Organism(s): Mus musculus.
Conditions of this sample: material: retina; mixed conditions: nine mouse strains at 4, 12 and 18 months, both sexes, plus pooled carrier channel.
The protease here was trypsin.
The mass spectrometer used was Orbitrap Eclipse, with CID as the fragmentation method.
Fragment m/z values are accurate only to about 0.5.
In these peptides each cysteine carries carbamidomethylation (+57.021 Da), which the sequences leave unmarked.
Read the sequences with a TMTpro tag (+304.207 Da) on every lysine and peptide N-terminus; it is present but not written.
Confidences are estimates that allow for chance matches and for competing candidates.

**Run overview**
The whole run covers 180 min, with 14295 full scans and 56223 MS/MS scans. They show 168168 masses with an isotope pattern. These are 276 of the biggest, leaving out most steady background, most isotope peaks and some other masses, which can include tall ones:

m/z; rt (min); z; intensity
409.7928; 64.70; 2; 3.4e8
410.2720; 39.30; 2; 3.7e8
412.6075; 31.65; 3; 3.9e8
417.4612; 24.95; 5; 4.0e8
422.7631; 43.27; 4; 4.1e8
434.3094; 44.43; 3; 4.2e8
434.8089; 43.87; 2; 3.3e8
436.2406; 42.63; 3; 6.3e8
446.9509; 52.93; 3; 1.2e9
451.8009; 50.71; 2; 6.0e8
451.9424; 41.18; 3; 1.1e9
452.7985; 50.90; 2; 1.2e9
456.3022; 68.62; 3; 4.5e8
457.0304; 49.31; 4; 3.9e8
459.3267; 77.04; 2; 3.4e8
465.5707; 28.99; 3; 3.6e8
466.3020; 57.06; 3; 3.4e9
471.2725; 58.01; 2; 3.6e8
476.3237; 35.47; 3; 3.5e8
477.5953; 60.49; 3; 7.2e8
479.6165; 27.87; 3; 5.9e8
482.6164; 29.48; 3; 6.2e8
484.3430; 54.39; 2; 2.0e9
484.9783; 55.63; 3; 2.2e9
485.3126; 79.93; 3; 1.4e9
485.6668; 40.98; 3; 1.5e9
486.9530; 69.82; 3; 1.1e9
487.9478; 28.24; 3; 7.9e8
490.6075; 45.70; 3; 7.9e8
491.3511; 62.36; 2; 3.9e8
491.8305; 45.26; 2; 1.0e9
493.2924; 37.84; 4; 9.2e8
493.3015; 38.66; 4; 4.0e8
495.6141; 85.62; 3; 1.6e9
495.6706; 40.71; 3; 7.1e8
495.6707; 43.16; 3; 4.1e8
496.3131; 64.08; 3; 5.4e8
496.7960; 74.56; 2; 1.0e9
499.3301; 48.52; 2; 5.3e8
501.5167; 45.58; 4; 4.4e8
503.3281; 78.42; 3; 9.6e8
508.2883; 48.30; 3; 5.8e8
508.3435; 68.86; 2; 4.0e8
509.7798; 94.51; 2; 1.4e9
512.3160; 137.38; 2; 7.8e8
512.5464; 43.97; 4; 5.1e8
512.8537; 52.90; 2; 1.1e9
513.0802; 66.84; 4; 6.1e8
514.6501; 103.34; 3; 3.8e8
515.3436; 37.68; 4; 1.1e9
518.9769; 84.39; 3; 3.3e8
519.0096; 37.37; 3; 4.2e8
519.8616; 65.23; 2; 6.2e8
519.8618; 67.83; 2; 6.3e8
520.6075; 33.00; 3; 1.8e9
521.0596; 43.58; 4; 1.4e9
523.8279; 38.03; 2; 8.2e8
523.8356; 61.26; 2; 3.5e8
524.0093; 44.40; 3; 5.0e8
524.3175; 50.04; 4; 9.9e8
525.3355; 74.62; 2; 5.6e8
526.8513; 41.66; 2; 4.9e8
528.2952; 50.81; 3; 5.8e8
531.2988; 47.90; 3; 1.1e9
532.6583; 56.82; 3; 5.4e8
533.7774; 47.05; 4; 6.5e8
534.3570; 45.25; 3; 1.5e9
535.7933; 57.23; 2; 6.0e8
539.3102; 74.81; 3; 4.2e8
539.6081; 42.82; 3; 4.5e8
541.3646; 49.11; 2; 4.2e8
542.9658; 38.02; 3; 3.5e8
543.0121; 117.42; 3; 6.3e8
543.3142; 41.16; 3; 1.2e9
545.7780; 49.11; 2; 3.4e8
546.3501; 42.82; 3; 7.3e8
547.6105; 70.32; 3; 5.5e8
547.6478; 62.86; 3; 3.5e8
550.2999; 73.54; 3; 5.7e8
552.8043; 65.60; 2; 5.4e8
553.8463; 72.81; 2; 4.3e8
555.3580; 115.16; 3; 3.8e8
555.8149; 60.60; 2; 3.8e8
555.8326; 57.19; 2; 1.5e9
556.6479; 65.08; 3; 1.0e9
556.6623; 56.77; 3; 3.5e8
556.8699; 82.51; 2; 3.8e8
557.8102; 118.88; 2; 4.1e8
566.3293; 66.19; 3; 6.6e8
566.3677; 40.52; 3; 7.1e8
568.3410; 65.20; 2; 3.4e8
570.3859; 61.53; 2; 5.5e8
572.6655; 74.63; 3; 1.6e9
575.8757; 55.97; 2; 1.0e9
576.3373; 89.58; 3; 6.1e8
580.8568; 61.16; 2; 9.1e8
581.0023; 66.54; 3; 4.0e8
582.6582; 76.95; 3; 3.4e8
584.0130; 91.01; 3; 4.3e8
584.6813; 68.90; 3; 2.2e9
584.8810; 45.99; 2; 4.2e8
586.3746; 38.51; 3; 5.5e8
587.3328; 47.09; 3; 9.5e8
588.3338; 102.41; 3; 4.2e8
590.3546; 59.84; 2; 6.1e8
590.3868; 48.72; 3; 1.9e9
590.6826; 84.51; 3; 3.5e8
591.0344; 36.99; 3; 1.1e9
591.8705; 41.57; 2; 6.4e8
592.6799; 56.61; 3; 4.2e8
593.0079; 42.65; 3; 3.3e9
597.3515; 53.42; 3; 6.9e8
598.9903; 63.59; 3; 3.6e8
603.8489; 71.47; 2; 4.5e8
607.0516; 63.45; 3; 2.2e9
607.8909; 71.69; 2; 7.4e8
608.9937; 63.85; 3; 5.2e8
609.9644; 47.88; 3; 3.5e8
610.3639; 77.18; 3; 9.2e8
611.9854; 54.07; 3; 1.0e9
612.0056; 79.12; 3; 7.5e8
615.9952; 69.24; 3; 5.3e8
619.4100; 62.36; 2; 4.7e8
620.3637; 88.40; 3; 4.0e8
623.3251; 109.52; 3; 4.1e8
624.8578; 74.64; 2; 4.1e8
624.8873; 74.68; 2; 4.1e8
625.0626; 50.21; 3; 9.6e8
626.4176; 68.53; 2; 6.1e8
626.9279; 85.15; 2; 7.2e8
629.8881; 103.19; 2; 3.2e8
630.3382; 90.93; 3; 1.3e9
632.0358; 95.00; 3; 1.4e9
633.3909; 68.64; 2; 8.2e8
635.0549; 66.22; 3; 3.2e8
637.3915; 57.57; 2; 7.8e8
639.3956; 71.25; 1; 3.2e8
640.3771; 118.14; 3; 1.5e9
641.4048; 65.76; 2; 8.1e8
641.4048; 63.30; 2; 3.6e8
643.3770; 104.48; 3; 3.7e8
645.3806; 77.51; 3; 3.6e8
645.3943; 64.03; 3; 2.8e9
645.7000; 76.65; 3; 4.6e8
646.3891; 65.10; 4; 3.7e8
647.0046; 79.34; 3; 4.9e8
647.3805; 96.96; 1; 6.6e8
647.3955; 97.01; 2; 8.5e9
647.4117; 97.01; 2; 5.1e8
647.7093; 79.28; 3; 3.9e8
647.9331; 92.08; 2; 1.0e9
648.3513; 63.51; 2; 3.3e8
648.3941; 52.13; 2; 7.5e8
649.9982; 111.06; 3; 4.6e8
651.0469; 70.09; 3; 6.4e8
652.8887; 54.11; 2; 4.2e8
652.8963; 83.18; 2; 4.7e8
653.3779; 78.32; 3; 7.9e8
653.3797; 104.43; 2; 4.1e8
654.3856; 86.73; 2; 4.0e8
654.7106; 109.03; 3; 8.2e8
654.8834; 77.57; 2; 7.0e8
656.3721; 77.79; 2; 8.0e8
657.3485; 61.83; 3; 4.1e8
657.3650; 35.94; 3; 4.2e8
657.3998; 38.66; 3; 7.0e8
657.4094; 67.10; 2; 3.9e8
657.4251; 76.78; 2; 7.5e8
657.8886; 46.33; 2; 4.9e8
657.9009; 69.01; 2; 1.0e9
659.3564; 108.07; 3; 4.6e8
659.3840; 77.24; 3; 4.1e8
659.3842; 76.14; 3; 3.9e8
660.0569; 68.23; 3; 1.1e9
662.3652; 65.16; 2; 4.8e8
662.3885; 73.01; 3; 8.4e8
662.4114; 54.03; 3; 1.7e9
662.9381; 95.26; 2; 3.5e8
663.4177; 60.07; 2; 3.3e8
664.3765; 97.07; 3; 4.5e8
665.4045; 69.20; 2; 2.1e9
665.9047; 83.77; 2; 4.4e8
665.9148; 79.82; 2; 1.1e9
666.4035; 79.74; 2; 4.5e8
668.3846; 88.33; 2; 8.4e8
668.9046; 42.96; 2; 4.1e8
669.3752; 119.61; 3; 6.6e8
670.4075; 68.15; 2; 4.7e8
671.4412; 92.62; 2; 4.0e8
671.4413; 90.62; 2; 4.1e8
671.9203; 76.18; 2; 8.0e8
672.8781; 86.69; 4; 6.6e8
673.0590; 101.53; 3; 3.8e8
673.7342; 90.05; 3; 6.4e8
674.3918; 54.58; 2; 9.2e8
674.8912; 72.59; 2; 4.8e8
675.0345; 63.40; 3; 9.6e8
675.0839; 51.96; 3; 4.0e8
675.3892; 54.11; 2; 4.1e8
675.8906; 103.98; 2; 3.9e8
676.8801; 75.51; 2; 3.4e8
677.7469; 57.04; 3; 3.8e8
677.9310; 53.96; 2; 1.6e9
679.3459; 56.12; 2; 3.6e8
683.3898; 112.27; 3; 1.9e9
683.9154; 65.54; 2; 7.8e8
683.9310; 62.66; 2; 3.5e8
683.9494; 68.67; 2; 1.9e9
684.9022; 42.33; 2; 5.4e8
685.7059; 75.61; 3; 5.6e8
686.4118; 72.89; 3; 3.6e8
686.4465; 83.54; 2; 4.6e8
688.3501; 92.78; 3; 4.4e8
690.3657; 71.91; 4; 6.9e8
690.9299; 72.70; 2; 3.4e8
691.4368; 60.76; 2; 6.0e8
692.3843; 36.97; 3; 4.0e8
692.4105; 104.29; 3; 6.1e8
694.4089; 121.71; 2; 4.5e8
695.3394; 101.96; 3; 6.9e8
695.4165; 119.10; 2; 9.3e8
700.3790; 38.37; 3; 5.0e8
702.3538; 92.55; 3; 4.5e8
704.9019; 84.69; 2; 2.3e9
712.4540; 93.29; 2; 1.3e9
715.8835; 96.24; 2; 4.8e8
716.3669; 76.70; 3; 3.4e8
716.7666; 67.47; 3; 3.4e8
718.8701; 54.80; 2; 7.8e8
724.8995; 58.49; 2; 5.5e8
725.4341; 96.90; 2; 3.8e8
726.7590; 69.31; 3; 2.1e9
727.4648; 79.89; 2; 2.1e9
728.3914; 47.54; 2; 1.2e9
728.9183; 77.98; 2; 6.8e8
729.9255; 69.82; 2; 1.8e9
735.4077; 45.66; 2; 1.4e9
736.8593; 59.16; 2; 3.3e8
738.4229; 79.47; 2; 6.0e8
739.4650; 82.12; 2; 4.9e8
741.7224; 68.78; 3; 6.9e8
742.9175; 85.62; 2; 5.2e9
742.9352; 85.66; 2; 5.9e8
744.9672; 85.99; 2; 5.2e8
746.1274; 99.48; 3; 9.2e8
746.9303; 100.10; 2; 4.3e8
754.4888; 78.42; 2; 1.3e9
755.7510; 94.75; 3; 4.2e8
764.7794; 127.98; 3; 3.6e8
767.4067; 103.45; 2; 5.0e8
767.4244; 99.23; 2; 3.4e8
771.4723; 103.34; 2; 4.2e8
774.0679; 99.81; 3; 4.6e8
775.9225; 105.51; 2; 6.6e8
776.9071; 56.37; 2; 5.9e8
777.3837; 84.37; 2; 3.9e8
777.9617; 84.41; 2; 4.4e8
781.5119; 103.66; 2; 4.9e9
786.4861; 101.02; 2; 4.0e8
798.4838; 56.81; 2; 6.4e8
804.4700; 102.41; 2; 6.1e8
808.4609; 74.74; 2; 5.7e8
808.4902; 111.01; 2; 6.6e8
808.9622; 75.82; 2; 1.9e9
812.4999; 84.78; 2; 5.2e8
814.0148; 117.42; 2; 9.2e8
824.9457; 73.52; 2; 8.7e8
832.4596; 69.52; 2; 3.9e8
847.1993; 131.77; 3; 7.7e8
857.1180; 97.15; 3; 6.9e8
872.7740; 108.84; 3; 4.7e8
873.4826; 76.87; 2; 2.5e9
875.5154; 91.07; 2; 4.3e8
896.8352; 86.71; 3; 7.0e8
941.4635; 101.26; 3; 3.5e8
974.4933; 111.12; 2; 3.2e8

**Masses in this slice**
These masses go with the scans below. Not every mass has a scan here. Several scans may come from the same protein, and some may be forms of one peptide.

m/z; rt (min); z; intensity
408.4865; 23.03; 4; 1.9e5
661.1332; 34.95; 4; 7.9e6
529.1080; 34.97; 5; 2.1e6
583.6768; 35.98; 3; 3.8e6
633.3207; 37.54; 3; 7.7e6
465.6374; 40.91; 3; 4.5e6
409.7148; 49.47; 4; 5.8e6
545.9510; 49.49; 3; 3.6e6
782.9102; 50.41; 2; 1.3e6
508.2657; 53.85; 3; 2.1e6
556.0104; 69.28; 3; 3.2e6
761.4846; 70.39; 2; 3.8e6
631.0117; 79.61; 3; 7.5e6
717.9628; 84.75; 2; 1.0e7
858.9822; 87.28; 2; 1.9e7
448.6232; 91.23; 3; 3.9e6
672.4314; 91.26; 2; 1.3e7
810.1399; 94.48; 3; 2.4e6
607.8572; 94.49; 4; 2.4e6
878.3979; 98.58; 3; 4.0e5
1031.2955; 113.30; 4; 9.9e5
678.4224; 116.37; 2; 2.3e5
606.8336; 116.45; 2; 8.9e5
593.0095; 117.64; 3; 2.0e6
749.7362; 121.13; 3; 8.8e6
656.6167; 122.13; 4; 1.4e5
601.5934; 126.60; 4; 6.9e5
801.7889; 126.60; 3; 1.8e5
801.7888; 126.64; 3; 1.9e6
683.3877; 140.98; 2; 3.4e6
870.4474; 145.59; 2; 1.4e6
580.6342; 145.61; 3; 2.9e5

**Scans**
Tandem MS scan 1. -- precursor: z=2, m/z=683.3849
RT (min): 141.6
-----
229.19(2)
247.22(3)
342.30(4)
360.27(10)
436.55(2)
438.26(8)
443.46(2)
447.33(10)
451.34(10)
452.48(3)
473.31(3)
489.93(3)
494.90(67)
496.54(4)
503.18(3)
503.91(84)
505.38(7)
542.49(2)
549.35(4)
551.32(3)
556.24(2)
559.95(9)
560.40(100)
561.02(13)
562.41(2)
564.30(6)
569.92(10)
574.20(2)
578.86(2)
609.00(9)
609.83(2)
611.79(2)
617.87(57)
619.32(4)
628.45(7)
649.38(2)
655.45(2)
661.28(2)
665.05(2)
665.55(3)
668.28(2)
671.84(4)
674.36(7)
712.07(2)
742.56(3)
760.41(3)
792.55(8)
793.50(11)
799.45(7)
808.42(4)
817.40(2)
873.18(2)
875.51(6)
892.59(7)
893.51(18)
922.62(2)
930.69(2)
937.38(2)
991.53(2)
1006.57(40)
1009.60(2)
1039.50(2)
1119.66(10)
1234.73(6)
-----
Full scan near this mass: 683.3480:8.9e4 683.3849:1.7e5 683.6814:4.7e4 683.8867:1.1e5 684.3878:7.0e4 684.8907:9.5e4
Marked peaks:
247.22  y_2
360.27  y_3
473.31  y_4
549.35  b_2
792.55  b_4
893.51  b_5
1006.57  b_6
1119.66  b_7
1234.73  b_8
342.30  y_3-H2O
799.45  y_7-H2O
875.51  b_5-H2O
Top candidate: MLDQTLLDL [99%]
Source protein: Tropomyosin 3, related sequence 7 (Tpm3-rs7, D3Z2H9)

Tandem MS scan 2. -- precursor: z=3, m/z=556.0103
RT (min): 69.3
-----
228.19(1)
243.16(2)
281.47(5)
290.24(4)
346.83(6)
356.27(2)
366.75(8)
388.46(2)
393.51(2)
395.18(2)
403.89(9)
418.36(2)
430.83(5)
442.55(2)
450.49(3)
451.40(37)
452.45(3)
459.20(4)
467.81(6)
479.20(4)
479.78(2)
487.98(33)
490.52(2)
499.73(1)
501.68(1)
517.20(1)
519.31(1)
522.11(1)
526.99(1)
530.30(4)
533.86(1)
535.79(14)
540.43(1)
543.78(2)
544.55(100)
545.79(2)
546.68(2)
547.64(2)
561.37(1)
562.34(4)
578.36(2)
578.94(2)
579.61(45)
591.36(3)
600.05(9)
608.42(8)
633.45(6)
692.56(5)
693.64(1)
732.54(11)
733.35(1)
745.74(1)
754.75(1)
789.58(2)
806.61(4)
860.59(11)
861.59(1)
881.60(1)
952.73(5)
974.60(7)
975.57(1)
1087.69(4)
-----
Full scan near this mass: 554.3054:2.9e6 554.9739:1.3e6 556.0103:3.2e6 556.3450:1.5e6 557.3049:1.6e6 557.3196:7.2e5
Marked peaks:
451.40  y_1
579.61  y_2
290.24  y_2++
692.56  y_3
346.83  y_3++
806.61  y_4
403.89  y_4++
467.81  y_5++
633.45  b_4
732.54  b_5
366.75  b_5++
860.59  b_6
430.83  b_6++
974.60  b_7
487.98  b_7++
1087.69  b_8
544.55  b_8++
608.42  b_9++
535.79  b_8-H2O++ or b_8-NH3++
452.45  y_1 M+1
693.64  y_3 M+1
733.35  b_5 M+1
861.59  b_6 M+1
975.57  b_7 M+1
Top candidate: VGTAVQNLQK [99%]
Source protein: Vacuolar protein sorting-associated protein VTA1 homolog (Vta1, Q9CR26)

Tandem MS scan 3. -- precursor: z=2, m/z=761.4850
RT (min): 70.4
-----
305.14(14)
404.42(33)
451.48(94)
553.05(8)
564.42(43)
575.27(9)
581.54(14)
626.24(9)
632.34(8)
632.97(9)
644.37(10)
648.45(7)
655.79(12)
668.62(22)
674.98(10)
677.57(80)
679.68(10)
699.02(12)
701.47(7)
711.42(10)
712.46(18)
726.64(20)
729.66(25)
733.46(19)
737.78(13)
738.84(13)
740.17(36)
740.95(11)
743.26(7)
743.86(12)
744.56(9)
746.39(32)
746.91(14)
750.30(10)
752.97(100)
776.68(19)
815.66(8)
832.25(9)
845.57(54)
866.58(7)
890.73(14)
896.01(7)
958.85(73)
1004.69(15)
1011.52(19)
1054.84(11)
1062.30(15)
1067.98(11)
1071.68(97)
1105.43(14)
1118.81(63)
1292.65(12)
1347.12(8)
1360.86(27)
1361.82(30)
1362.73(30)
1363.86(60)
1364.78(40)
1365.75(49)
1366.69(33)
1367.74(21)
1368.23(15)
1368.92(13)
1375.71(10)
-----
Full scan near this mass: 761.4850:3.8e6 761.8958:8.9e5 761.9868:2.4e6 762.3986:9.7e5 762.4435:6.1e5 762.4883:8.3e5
Marked peaks:
451.48  y_1
564.42  y_2
677.57  y_3
776.68  y_4
890.73  y_5
1004.69  y_6
1118.81  y_7
404.42  b_1
632.34  b_3
746.39  b_4
845.57  b_5
958.85  b_6
1071.68  b_7
1054.84  b_7-NH3
752.97  precursor-H2O++
Top candidate: VNNNVLIK [99%]
Source protein: Lysophospholipase D GDPD1 (Gdpd1, Q9CRY7)

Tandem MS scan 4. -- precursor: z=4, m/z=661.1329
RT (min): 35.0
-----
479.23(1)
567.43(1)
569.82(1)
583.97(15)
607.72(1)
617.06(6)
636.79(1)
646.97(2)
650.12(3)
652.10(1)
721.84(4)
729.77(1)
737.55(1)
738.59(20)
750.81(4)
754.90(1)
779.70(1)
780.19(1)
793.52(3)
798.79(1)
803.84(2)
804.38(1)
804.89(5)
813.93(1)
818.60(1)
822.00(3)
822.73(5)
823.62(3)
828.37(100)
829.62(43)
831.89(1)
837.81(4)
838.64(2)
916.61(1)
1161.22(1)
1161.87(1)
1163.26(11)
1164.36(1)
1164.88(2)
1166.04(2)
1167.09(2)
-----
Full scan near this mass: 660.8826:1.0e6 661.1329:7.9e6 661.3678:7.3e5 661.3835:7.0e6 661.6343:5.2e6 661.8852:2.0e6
Marked peaks:
793.52  y_5
738.59  y_12++
721.84  y_16+++
750.81  y_17+++
583.97  b_6++
803.84  b_11++
Top candidate: SSPASKPGSTPSRPSSAK [90%]
Source protein: Microtubule-associated protein RP/EB family member 2 (Mapre2, Q8R001)

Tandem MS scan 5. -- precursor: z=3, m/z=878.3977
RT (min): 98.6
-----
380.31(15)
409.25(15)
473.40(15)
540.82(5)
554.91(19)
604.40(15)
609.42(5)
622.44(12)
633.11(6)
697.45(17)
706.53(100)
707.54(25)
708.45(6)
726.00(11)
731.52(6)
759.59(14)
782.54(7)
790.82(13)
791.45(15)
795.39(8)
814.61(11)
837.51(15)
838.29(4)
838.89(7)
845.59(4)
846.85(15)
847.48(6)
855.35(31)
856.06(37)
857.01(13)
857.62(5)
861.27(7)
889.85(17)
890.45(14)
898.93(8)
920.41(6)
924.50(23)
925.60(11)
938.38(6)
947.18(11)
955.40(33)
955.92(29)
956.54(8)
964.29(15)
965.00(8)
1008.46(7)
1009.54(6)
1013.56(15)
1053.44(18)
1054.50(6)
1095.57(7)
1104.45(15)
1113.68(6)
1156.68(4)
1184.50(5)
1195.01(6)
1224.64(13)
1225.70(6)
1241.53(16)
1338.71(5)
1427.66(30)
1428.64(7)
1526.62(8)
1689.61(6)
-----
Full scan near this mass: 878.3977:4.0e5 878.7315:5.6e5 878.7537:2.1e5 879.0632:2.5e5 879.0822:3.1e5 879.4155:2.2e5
Marked peaks:
409.25  y_3
609.42  y_5
706.53  y_6
837.51  y_7
924.50  y_8
1053.44  y_9
1008.46  b_6
1095.57  b_7
1224.64  b_8
1338.71  b_9
790.82  b_11++
855.35  b_12++
898.93  b_13++
964.29  b_14++
1156.68  b_18++
889.85  b_13-H2O++
955.40  b_14-H2O++
846.85  b_12-H2O++ or b_12-NH3++
707.54  y_6 M+1
925.60  y_8 M+1
1009.54  b_6 M+1
1054.50  y_9 M+1
1225.70  b_8 M+1
Top candidate: LMDDNDSENNQESMPSLSFR [99%]
Source protein: A-type voltage-gated potassium channel KCND3 (Kcnd3, Q9Z0V1)

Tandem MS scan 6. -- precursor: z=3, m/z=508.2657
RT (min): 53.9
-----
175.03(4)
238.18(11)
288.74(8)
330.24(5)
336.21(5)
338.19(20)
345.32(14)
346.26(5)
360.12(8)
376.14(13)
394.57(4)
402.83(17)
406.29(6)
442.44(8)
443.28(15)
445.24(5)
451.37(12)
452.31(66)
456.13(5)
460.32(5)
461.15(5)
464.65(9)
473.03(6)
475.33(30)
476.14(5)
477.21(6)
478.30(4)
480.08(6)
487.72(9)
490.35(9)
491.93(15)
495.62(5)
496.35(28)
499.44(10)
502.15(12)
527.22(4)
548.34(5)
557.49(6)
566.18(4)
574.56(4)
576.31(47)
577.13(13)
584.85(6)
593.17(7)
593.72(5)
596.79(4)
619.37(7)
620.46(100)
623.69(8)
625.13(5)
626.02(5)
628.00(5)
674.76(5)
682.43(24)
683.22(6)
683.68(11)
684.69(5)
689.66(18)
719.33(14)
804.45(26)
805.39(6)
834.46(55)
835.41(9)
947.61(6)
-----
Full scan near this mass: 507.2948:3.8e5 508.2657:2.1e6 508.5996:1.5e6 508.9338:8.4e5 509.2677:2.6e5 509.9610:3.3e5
Marked peaks:
338.19  y_2
475.33  y_3
238.18  y_3++
576.31  y_4
288.74  y_4++
345.32  y_5++
804.45  y_6
402.83  y_6++
452.31  y_7++
574.56  y_9++
620.46  b_3
719.33  b_4
834.46  b_5
947.61  b_6
443.28  y_7-H2O++
476.14  y_3 M+1
577.13  y_4 M+1
805.39  y_6 M+1
835.41  b_5 M+1
Top candidate: AEDVDLTHYR [99%]
Source protein: Protein phosphatase 1 regulatory subunit 7 (Ppp1r7, Q3UM45)

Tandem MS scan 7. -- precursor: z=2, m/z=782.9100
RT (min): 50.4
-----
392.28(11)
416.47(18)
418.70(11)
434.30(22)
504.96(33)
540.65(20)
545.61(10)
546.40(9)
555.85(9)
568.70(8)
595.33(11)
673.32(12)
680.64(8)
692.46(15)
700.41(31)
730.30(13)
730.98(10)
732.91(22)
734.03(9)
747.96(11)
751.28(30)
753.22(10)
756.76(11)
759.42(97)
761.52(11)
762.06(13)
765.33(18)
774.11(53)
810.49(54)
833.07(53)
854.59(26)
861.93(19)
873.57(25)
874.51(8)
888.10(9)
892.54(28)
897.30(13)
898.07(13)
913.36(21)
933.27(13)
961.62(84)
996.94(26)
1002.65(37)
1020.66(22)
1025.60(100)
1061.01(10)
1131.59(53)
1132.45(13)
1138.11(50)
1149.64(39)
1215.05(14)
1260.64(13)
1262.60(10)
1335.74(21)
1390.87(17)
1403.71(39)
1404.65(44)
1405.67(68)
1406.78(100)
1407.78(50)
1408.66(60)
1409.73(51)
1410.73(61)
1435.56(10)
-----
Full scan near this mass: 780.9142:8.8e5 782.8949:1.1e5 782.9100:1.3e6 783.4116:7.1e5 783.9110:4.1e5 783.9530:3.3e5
Marked peaks:
416.47  y_3
673.32  y_5
873.57  y_7
1002.65  y_8
1131.59  y_9
434.30  b_1
692.46  b_3
892.54  b_5
1020.66  b_6
1149.64  b_7
1262.60  b_8
1390.87  b_9
761.52  b_4-H2O
774.11  precursor-H2O++
1132.45  y_9 M+1
Top candidate: EEESIQEIQR [99%]
Source protein: Zinc finger protein DPF3 (Dpf3, P58269)

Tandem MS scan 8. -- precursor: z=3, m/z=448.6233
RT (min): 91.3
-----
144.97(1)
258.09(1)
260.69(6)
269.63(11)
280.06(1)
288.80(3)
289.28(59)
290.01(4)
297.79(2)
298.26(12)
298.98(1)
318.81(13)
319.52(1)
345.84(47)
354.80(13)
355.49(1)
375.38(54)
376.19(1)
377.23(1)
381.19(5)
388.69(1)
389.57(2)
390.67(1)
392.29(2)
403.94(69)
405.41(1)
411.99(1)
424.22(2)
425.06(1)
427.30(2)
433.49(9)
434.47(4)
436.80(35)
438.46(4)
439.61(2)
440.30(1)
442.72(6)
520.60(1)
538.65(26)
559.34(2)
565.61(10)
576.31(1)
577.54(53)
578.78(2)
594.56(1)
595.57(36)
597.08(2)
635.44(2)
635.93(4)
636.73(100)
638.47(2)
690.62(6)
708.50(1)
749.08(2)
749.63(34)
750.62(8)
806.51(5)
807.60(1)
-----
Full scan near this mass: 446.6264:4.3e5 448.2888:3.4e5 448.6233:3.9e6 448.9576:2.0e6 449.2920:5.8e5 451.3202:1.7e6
Marked peaks:
538.65  y_2
595.57  y_3
298.26  y_3++
354.80  y_4++
565.61  b_2
636.73  b_3
318.81  b_3++
749.63  b_4
375.38  b_4++
806.51  b_5
403.94  b_5++
433.49  y_1-H2O
690.62  y_4-H2O
750.62  b_4 M+1
807.60  b_5 M+1
Top candidate: FLALGSK [95%]
Source protein: Protein 4.1 (Epb41, P48193) (or a close relative)

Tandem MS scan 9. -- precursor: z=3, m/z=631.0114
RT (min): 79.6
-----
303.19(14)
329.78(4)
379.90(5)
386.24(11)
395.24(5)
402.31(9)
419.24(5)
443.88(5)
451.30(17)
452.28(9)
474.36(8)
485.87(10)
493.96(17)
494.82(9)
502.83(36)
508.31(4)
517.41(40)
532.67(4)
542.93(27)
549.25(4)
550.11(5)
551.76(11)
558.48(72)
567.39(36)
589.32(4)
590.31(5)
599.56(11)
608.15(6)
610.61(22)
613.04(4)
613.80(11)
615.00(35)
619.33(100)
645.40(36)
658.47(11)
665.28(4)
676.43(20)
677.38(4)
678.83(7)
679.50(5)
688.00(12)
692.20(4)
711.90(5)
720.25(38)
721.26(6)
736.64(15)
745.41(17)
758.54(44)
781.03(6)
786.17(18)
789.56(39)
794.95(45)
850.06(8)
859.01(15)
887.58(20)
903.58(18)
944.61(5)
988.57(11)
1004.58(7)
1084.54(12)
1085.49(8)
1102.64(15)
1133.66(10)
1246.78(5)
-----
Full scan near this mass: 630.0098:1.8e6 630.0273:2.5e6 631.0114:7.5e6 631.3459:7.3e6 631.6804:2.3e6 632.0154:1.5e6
Marked peaks:
303.19  y_2
402.31  y_3
517.41  y_4
645.40  y_5
758.54  y_6
379.90  y_6++
887.58  y_7
988.57  y_8
1102.64  y_9
551.76  y_9++
419.24  b_1
589.32  b_3
676.43  b_4
789.56  b_5
903.58  b_6
1004.58  b_7
502.83  b_7++
1133.66  b_8
567.39  b_8++
1246.78  b_9
688.00  b_10++
745.41  b_11++
794.95  b_12++
859.01  b_13++
485.87  y_8-H2O++
542.93  y_9-H2O++
599.56  y_10-H2O++
658.47  b_4-H2O
493.96  b_7-H2O++
558.48  b_8-H2O++
615.00  b_9-H2O++
736.64  b_11-H2O++
786.17  b_12-H2O++
850.06  b_13-H2O++
677.38  b_4 M+1
Top candidate: NLGSINTELQDVQR [99%]
Source protein: Vesicle-trafficking protein SEC22b (Sec22b, O08547)

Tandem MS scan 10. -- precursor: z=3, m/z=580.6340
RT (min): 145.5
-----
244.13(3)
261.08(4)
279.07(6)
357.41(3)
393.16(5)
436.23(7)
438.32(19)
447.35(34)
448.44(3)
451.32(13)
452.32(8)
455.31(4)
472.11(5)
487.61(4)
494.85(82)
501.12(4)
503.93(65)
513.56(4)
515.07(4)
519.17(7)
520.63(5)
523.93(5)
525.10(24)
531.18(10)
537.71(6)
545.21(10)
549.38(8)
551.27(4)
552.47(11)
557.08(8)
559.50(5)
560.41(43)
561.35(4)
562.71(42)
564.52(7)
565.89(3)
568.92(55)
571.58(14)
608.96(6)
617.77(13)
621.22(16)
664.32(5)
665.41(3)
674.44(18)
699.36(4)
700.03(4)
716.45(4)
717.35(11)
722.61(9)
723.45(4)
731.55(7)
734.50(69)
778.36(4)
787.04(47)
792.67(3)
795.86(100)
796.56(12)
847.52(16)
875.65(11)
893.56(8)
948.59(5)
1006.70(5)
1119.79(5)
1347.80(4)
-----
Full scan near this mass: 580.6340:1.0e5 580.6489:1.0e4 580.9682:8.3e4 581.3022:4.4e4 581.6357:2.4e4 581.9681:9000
Against scan 1, the neutral mass is about 374.12 Da heavier. Recurring here: that scan's b_2, b_4, b_5, b_6 and b_7. Shifted by that mass: scan 1's y_2 to 621.22 (y_5 here), y_3 to 734.50 (y_6 here), y_4 to 847.52 (y_7 here).
Marked peaks:
279.07  y_2
393.16  y_3
621.22  y_5
734.50  y_6
847.52  y_7
948.59  y_8
436.23  b_1
549.38  b_2
664.32  b_3
792.67  b_4
893.56  b_5
447.35  b_5++
1006.70  b_6
503.93  b_6++
1119.79  b_7
560.41  b_7++
617.77  b_8++
1347.80  b_9
674.44  b_9++
731.55  b_10++
795.86  b_11++
261.08  y_2-H2O
717.35  y_6-NH3
875.65  b_5-H2O
494.85  b_6-H2O++
608.96  b_8-H2O++
722.61  b_10-H2O++
787.04  b_11-H2O++
Top candidate: MLDQTLLDLNEM [99%]
Source protein: Tropomyosin 3, related sequence 7 (Tpm3-rs7, D3Z2H9)

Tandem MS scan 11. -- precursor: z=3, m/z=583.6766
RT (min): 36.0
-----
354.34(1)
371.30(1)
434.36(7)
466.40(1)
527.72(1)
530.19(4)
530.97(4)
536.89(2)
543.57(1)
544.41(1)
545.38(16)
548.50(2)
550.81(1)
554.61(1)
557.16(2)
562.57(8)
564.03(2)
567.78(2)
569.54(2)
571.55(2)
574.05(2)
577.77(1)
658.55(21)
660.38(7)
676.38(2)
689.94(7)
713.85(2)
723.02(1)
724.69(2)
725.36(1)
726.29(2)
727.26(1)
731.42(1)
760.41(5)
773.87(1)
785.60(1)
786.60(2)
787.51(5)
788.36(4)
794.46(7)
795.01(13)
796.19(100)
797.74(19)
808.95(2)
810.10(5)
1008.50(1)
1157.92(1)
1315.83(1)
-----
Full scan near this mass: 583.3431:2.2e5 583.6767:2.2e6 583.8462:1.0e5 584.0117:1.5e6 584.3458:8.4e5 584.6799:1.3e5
Marked peaks:
545.38  y_7++
658.55  y_9++
434.36  b_1
660.38  b_3
689.94  b_7++
Top candidate: EPEASQKPVR [99%]
Source protein: Protein 4.1 (Epb41, P48193)

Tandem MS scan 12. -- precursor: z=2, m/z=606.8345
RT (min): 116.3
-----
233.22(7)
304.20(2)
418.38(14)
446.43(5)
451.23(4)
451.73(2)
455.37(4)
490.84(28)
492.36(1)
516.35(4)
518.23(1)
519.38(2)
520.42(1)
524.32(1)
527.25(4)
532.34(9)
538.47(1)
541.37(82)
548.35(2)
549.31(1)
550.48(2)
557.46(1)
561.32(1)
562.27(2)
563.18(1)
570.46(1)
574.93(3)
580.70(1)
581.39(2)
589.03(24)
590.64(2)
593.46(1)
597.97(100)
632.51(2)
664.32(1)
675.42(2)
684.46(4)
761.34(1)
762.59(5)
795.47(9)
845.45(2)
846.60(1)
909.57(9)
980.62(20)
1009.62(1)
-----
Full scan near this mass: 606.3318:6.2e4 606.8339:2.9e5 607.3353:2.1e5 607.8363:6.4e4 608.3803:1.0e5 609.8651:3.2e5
Marked peaks:
233.22  y_2
451.23  y_4
795.47  y_7
418.38  b_1
762.59  b_4
909.57  b_5
980.62  b_6
597.97  precursor-H2O++
Top candidate: LPCSFATL [99%]
Source protein: Protein 4.1 (Epb41, P48193)

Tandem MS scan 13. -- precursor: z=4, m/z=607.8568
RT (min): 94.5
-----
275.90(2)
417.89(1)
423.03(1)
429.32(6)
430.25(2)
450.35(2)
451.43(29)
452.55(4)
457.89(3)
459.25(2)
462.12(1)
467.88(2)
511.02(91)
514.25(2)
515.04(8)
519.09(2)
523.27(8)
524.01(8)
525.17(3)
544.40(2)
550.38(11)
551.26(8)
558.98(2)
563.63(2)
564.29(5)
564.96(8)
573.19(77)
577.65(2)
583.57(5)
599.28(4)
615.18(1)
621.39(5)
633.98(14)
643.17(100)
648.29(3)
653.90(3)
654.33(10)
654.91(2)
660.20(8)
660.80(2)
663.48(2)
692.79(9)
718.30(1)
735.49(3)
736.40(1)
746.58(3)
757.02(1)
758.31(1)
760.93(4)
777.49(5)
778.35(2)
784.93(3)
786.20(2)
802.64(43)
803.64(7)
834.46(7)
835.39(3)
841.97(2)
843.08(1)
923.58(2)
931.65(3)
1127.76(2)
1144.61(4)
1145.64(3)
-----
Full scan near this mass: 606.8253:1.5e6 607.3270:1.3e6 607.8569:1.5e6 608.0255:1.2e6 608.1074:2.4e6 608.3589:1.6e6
Marked peaks:
451.43  y_1
550.38  y_2
275.90  y_2++
429.32  y_5++
457.89  y_6++
643.17  y_10++
692.79  y_11++
784.93  y_13++
746.58  b_4
523.27  b_7++
1144.61  b_8
573.19  b_8++
621.39  b_9++
633.98  y_10-H2O++
1127.76  b_8-NH3
777.49  b_13-H2O++
452.55  y_1 M+1
1145.64  b_8 M+1
Top candidate: TLNINGQVPTGDGPPLVK [99%]
Source protein: Protein 4.1 (Epb41, P48193)

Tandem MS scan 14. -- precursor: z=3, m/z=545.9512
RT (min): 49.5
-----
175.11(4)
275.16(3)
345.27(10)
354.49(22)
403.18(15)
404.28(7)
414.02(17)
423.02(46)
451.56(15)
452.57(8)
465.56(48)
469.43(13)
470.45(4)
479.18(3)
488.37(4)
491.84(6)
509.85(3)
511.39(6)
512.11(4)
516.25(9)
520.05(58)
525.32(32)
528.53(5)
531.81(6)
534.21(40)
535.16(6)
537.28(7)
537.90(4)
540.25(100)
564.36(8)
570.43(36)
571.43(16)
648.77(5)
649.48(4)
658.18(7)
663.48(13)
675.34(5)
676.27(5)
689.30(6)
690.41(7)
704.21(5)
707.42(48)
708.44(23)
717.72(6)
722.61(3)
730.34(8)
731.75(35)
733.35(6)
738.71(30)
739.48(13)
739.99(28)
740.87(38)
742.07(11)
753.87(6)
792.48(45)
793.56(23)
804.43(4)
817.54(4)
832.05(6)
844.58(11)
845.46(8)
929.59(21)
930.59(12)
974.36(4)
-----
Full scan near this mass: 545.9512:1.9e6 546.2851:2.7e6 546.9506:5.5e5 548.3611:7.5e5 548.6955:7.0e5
Marked peaks:
175.11  y_1
469.43  y_3
570.43  y_4
707.42  y_5
354.49  y_5++
844.58  y_6
423.02  y_6++
564.36  b_2
663.48  b_3
792.48  b_4
929.59  b_5
465.56  b_5++
534.21  b_6++
731.75  b_9++
690.41  y_5-NH3
345.27  y_5-H2O++
414.02  y_6-H2O++
540.25  precursor-H2O+++
470.45  y_3 M+1
571.43  y_4 M+1
708.44  y_5 M+1
793.56  b_4 M+1
930.59  b_5 M+1
Top candidate: VCVEHHTFFR [99%]
Source protein: Protein 4.1 (Epb41, P48193) (or a close relative)

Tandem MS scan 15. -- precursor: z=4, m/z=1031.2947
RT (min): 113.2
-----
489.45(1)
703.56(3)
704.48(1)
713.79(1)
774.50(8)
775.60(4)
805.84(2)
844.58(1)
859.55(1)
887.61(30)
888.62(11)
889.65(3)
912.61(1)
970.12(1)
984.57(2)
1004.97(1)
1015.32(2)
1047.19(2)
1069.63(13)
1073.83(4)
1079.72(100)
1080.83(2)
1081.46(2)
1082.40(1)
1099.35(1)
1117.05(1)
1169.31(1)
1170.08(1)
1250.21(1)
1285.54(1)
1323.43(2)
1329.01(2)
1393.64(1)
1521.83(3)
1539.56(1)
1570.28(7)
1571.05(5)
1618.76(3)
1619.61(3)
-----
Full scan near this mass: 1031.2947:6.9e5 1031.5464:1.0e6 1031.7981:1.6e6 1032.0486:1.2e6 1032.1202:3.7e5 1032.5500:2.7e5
Marked peaks:
1570.28  y_21++
1618.76  y_22++
703.56  b_4
774.50  b_5
887.61  b_6
1081.46  b_8
704.48  b_4 M+1
775.60  b_5 M+1
888.62  b_6 M+1
1082.40  b_8 M+1
Top candidate: AIVDALPPPCESACSLPTDVDKWFHQQK [90%]
Source protein: Inorganic pyrophosphatase (Ppa1, Q9D819)

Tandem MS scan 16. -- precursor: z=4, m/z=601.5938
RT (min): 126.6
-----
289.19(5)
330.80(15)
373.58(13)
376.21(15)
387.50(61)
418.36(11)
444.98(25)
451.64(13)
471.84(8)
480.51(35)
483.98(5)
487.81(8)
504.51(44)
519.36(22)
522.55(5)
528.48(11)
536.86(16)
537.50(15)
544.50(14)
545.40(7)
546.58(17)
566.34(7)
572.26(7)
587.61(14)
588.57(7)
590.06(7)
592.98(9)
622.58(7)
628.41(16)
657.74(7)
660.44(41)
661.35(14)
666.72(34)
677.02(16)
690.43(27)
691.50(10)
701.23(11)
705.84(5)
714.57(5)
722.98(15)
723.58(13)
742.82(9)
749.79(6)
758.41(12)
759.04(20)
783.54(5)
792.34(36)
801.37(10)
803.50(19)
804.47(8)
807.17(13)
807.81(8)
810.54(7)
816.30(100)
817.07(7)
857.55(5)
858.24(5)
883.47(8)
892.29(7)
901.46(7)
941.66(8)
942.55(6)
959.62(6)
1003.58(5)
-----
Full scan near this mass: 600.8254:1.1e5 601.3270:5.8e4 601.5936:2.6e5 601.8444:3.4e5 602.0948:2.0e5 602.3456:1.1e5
Marked peaks:
289.19  y_2
376.21  y_3
504.51  y_4
690.43  y_6
803.50  y_7
1003.58  y_9
666.72  y_12++
722.98  y_13++
758.41  y_14++
816.30  y_15++
418.36  b_1
660.44  b_3
387.50  b_4++
959.62  b_6
480.51  b_6++
701.23  b_10++
801.37  b_12++
857.55  b_13++
807.17  y_15-H2O++
792.34  b_12-H2O++
661.35  b_3 M+1
691.50  y_6 M+1
804.47  y_7 M+1
Top candidate: LQNLDALTNLTVLSVQSNR [99%]
Source protein: Protein phosphatase 1 regulatory subunit 7 (Ppp1r7, Q3UM45)

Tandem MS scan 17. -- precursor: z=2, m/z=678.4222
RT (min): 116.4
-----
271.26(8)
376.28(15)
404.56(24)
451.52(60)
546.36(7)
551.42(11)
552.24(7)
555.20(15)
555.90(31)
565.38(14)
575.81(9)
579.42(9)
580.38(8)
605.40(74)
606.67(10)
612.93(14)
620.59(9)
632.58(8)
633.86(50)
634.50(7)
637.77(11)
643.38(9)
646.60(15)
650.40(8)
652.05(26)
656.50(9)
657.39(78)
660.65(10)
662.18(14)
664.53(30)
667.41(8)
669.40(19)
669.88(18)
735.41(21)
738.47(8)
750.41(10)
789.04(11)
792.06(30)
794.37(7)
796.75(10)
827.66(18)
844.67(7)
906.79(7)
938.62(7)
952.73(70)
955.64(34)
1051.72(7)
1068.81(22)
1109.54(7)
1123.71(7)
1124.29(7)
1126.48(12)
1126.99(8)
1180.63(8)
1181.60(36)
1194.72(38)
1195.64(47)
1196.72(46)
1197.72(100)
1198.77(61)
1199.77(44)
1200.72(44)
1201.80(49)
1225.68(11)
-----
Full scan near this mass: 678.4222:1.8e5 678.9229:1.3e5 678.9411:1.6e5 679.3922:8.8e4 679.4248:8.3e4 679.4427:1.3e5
Marked peaks:
952.73  y_7
404.56  b_1
551.42  b_2
664.53  b_3
827.66  b_4
955.64  b_5
1068.81  b_6
271.26  y_2-NH3
646.60  b_3-H2O
938.62  b_5-NH3
1051.72  b_6-NH3
669.40  precursor-H2O++
Top candidate: VFLYQILR [99%]
Source protein: Serine/threonine-protein kinase NLK (Nlk, O54949)

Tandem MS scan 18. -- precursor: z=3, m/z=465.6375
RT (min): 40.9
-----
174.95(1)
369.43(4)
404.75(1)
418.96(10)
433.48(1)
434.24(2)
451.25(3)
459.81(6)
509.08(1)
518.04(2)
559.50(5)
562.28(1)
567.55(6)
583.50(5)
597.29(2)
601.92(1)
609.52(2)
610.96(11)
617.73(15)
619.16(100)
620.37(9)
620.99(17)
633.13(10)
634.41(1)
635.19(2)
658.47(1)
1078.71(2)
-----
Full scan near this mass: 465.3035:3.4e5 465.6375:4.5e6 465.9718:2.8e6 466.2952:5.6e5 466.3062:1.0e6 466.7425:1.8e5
Marked peaks:
559.50  y_5
658.47  y_6
369.43  b_1++
418.96  b_2++
518.04  b_4++
567.55  b_5++
610.96  b_6++
459.81  precursor-H2O+++
Top candidate: KVPTVSR [99%]
Source protein: Vesicle-trafficking protein SEC22b (Sec22b, O08547)

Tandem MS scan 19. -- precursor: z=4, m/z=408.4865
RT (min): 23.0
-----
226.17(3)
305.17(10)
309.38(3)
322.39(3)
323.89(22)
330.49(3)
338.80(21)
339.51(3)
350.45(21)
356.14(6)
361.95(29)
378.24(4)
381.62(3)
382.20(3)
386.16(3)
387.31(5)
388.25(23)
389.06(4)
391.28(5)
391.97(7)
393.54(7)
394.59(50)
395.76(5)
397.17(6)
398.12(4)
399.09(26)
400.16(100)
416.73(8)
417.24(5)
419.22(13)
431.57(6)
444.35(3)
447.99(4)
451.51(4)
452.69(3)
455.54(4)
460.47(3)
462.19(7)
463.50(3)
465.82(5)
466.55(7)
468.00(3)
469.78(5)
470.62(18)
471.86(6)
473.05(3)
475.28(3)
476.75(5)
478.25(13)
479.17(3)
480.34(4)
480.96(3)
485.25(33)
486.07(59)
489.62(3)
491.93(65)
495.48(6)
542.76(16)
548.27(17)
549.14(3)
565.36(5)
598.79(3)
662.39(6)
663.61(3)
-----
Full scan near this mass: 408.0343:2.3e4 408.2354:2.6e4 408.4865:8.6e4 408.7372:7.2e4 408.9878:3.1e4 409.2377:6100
Marked peaks:
338.80  y_3++
416.73  y_4++
485.25  y_5++
323.89  y_5+++
542.76  y_6++
361.95  y_6+++
419.22  b_1
548.27  b_2
662.39  b_3
400.16  b_4++
478.25  b_5++
394.59  b_7+++
549.14  b_2 M+1
Top candidate: NENHRPQK [95%]
Source protein: Zinc finger protein DPF3 (Dpf3, P58269)

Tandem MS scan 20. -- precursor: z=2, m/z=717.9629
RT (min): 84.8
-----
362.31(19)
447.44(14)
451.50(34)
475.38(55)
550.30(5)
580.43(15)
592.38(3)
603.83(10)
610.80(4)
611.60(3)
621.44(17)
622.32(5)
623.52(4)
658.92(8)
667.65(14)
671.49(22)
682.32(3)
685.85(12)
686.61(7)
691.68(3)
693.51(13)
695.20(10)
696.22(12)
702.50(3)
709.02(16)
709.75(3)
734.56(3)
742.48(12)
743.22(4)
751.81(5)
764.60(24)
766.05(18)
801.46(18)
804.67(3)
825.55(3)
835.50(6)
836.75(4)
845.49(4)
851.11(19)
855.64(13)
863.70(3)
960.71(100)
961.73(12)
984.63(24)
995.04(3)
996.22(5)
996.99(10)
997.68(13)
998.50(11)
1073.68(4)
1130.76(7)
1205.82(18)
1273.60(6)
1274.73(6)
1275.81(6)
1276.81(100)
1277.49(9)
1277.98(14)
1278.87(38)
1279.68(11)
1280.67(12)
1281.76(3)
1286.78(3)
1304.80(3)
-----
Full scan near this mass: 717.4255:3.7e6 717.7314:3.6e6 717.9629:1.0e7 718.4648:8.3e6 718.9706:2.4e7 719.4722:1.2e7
Marked peaks:
451.50  y_1
580.43  y_2
693.51  y_3
764.60  y_4
863.70  y_5
960.71  y_6
1073.68  y_7
362.31  b_1
475.38  b_2
671.49  b_4
742.48  b_5
855.64  b_6
984.63  b_7
447.44  a_2
709.02  precursor-H2O++
961.73  y_6 M+1
Top candidate: GLPVALEK [98%]
Source protein: RNA transcription, translation and transport factor protein (RTRAF, Q9CQE8)

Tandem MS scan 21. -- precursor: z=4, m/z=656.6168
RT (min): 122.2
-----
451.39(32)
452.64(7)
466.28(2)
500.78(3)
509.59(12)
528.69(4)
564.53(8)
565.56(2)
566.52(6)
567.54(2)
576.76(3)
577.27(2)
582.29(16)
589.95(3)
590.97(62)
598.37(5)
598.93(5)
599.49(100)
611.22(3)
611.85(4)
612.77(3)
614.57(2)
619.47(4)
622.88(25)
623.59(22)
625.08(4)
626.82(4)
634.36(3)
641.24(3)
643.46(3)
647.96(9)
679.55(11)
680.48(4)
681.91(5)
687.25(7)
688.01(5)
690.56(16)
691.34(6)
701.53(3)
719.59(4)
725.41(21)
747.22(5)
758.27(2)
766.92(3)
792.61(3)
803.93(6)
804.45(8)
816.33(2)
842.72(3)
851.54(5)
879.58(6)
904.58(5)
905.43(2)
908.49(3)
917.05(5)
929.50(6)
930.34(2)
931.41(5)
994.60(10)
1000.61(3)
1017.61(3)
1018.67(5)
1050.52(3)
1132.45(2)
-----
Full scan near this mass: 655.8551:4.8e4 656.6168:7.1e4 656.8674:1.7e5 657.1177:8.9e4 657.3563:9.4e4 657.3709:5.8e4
Marked peaks:
451.39  y_1
564.53  y_2
679.55  y_3
792.61  y_4
994.60  y_6
690.56  y_10++
619.47  b_3
904.58  b_6
1017.61  b_7
509.59  b_7++
622.88  b_9++
565.56  y_2 M+1
680.48  y_3 M+1
905.43  b_6 M+1
Top candidate: QSVIGDINIGACPAMLDLK [99%]
Source protein: Acyl-Coenzyme A binding domain containing 7 (Acbd7, A0A2I3BRA0)

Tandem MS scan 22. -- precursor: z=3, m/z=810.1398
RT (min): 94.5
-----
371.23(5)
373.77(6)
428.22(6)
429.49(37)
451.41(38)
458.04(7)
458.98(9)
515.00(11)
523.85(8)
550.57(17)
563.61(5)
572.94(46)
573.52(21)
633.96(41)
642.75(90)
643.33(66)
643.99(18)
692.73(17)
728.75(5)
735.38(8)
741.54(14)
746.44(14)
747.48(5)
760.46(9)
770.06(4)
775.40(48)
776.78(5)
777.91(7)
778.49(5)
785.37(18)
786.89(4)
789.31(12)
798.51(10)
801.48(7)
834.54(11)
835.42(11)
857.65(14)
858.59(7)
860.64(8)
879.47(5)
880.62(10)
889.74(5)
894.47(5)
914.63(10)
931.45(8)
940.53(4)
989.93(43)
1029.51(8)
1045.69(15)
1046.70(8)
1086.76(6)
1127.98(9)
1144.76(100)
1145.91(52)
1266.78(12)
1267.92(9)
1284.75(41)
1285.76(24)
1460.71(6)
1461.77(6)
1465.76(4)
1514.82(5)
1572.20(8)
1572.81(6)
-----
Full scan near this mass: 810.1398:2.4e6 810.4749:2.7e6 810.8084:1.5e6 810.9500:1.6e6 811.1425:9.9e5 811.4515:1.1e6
The same neutral mass as scan 13, in a different charge state and at about the same time. Recurring here: scan 13's b_8++, y_1, y_2, y_5++, y_6++, y_10++, y_11++ and y_13++.
Marked peaks:
451.41  y_1
550.57  y_2
760.46  y_4
857.65  y_5
429.49  y_5++
914.63  y_6
458.04  y_6++
1086.76  y_8
1284.75  y_10
642.75  y_10++
692.73  y_11++
785.37  y_13++
746.44  b_4
860.64  b_5
1045.69  b_7
1144.76  b_8
572.94  b_8++
1514.82  b_12
835.42  b_14++
989.93  b_17++
1266.78  y_10-H2O
633.96  y_10-H2O++
858.59  y_5 M+1
1046.70  b_7 M+1
1145.91  b_8 M+1
1267.92  y_10-H2O M+1
1285.76  y_10 M+1
Top candidate: TLNINGQVPTGDGPPLVK [99%]
Source protein: Protein 4.1 (Epb41, P48193)

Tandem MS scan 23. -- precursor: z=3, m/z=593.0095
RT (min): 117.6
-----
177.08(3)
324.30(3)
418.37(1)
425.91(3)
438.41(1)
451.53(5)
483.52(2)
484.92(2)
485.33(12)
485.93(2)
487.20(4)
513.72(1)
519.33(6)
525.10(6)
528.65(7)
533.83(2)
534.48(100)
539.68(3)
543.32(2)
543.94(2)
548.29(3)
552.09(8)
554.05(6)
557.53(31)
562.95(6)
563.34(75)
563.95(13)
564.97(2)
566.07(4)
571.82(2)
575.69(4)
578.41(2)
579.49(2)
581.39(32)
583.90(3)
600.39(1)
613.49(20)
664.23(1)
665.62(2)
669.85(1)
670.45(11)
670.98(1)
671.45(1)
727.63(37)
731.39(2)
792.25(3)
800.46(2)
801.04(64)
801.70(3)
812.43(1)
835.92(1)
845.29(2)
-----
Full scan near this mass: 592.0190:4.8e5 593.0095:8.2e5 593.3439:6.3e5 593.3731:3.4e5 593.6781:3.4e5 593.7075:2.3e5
Marked peaks:
177.08  y_2
552.09  y_5
425.91  b_2++
483.52  b_3++
613.49  b_5++
670.45  b_6++
727.63  b_7++
801.04  b_8++
Top candidate: LKDFLNNFSA [99%]
Source protein: Lysophospholipase D GDPD1 (Gdpd1, Q9CRY7)

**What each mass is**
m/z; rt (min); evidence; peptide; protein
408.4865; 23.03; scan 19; NENHRPQK; Dpf3
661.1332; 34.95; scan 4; SSPASKPGSTPSRPSSAK; Mapre2
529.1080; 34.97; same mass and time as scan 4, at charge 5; SSPASKPGSTPSRPSSAK; Mapre2
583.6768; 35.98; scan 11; EPEASQKPVR; Epb41
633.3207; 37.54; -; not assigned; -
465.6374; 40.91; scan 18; KVPTVSR; Sec22b
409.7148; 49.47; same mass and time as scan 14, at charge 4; VCVEHHTFFR; Epb41 (or a close relative)
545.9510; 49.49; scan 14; VCVEHHTFFR; Epb41 (or a close relative)
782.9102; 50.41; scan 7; EEESIQEIQR; Dpf3
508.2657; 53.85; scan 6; AEDVDLTHYR; Ppp1r7
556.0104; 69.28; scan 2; VGTAVQNLQK; Vta1
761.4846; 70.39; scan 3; VNNNVLIK; Gdpd1
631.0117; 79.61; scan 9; NLGSINTELQDVQR; Sec22b
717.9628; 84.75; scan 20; GLPVALEK; RTRAF
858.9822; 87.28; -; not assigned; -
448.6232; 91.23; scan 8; FLALGSK; Epb41 (or a close relative)
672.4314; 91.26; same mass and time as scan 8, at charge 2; FLALGSK; Epb41 (or a close relative)
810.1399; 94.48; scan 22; TLNINGQVPTGDGPPLVK; Epb41
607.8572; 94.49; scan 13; TLNINGQVPTGDGPPLVK; Epb41
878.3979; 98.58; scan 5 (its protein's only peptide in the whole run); LMDDNDSENNQESMPSLSFR; Kcnd3 (rests on one peptide)
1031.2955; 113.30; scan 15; AIVDALPPPCESACSLPTDVDKWFHQQK; Ppa1
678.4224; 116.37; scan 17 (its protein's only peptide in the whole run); VFLYQILR; Nlk (rests on one peptide)
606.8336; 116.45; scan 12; LPCSFATL; Epb41
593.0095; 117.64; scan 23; LKDFLNNFSA; Gdpd1
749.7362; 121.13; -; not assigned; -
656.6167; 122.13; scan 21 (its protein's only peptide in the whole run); QSVIGDINIGACPAMLDLK; Acbd7 (rests on one peptide)
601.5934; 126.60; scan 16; LQNLDALTNLTVLSVQSNR; Ppp1r7
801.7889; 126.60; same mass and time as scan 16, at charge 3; LQNLDALTNLTVLSVQSNR; Ppp1r7
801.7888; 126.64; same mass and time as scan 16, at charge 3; LQNLDALTNLTVLSVQSNR; Ppp1r7
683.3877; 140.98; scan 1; MLDQTLLDL; Tpm3-rs7
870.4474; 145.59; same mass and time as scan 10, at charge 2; MLDQTLLDLNEM; Tpm3-rs7
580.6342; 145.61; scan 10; MLDQTLLDLNEM; Tpm3-rs7

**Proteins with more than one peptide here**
- Scans 1 and 10: 2 peptides of Tropomyosin 3, related sequence 7 (Tpm3-rs7, D3Z2H9). These scans cover residues 237-248 of its 248 residues.
- Scans 3 and 23: 2 peptides of Lysophospholipase D GDPD1 (Gdpd1, Q9CRY7). These scans cover residues 154-161 and 305-314 of its 314 residues.
- Scans 6 and 16: 2 peptides of Protein phosphatase 1 regulatory subunit 7 (Ppp1r7, Q3UM45). These scans cover residues 79-88 and 224-242 of its 361 residues.
- Scans 7 and 19: 2 peptides of Zinc finger protein DPF3 (Dpf3, P58269). These scans cover residues 135-144 and 243-250 of its 378 residues.
- Scans 8, 11, 12, 13, 14 and 22: 5 peptides of Protein 4.1 (Epb41, P48193). These scans cover residues 197-206, 319-326, 480-489, 501-507 and 710-727 of its 858 residues. 2 of the peptides could also come from a close relative.
- Scans 9 and 18: 2 peptides of Vesicle-trafficking protein SEC22b (Sec22b, O08547). These scans cover residues 102-108 and 134-147 of its 215 residues.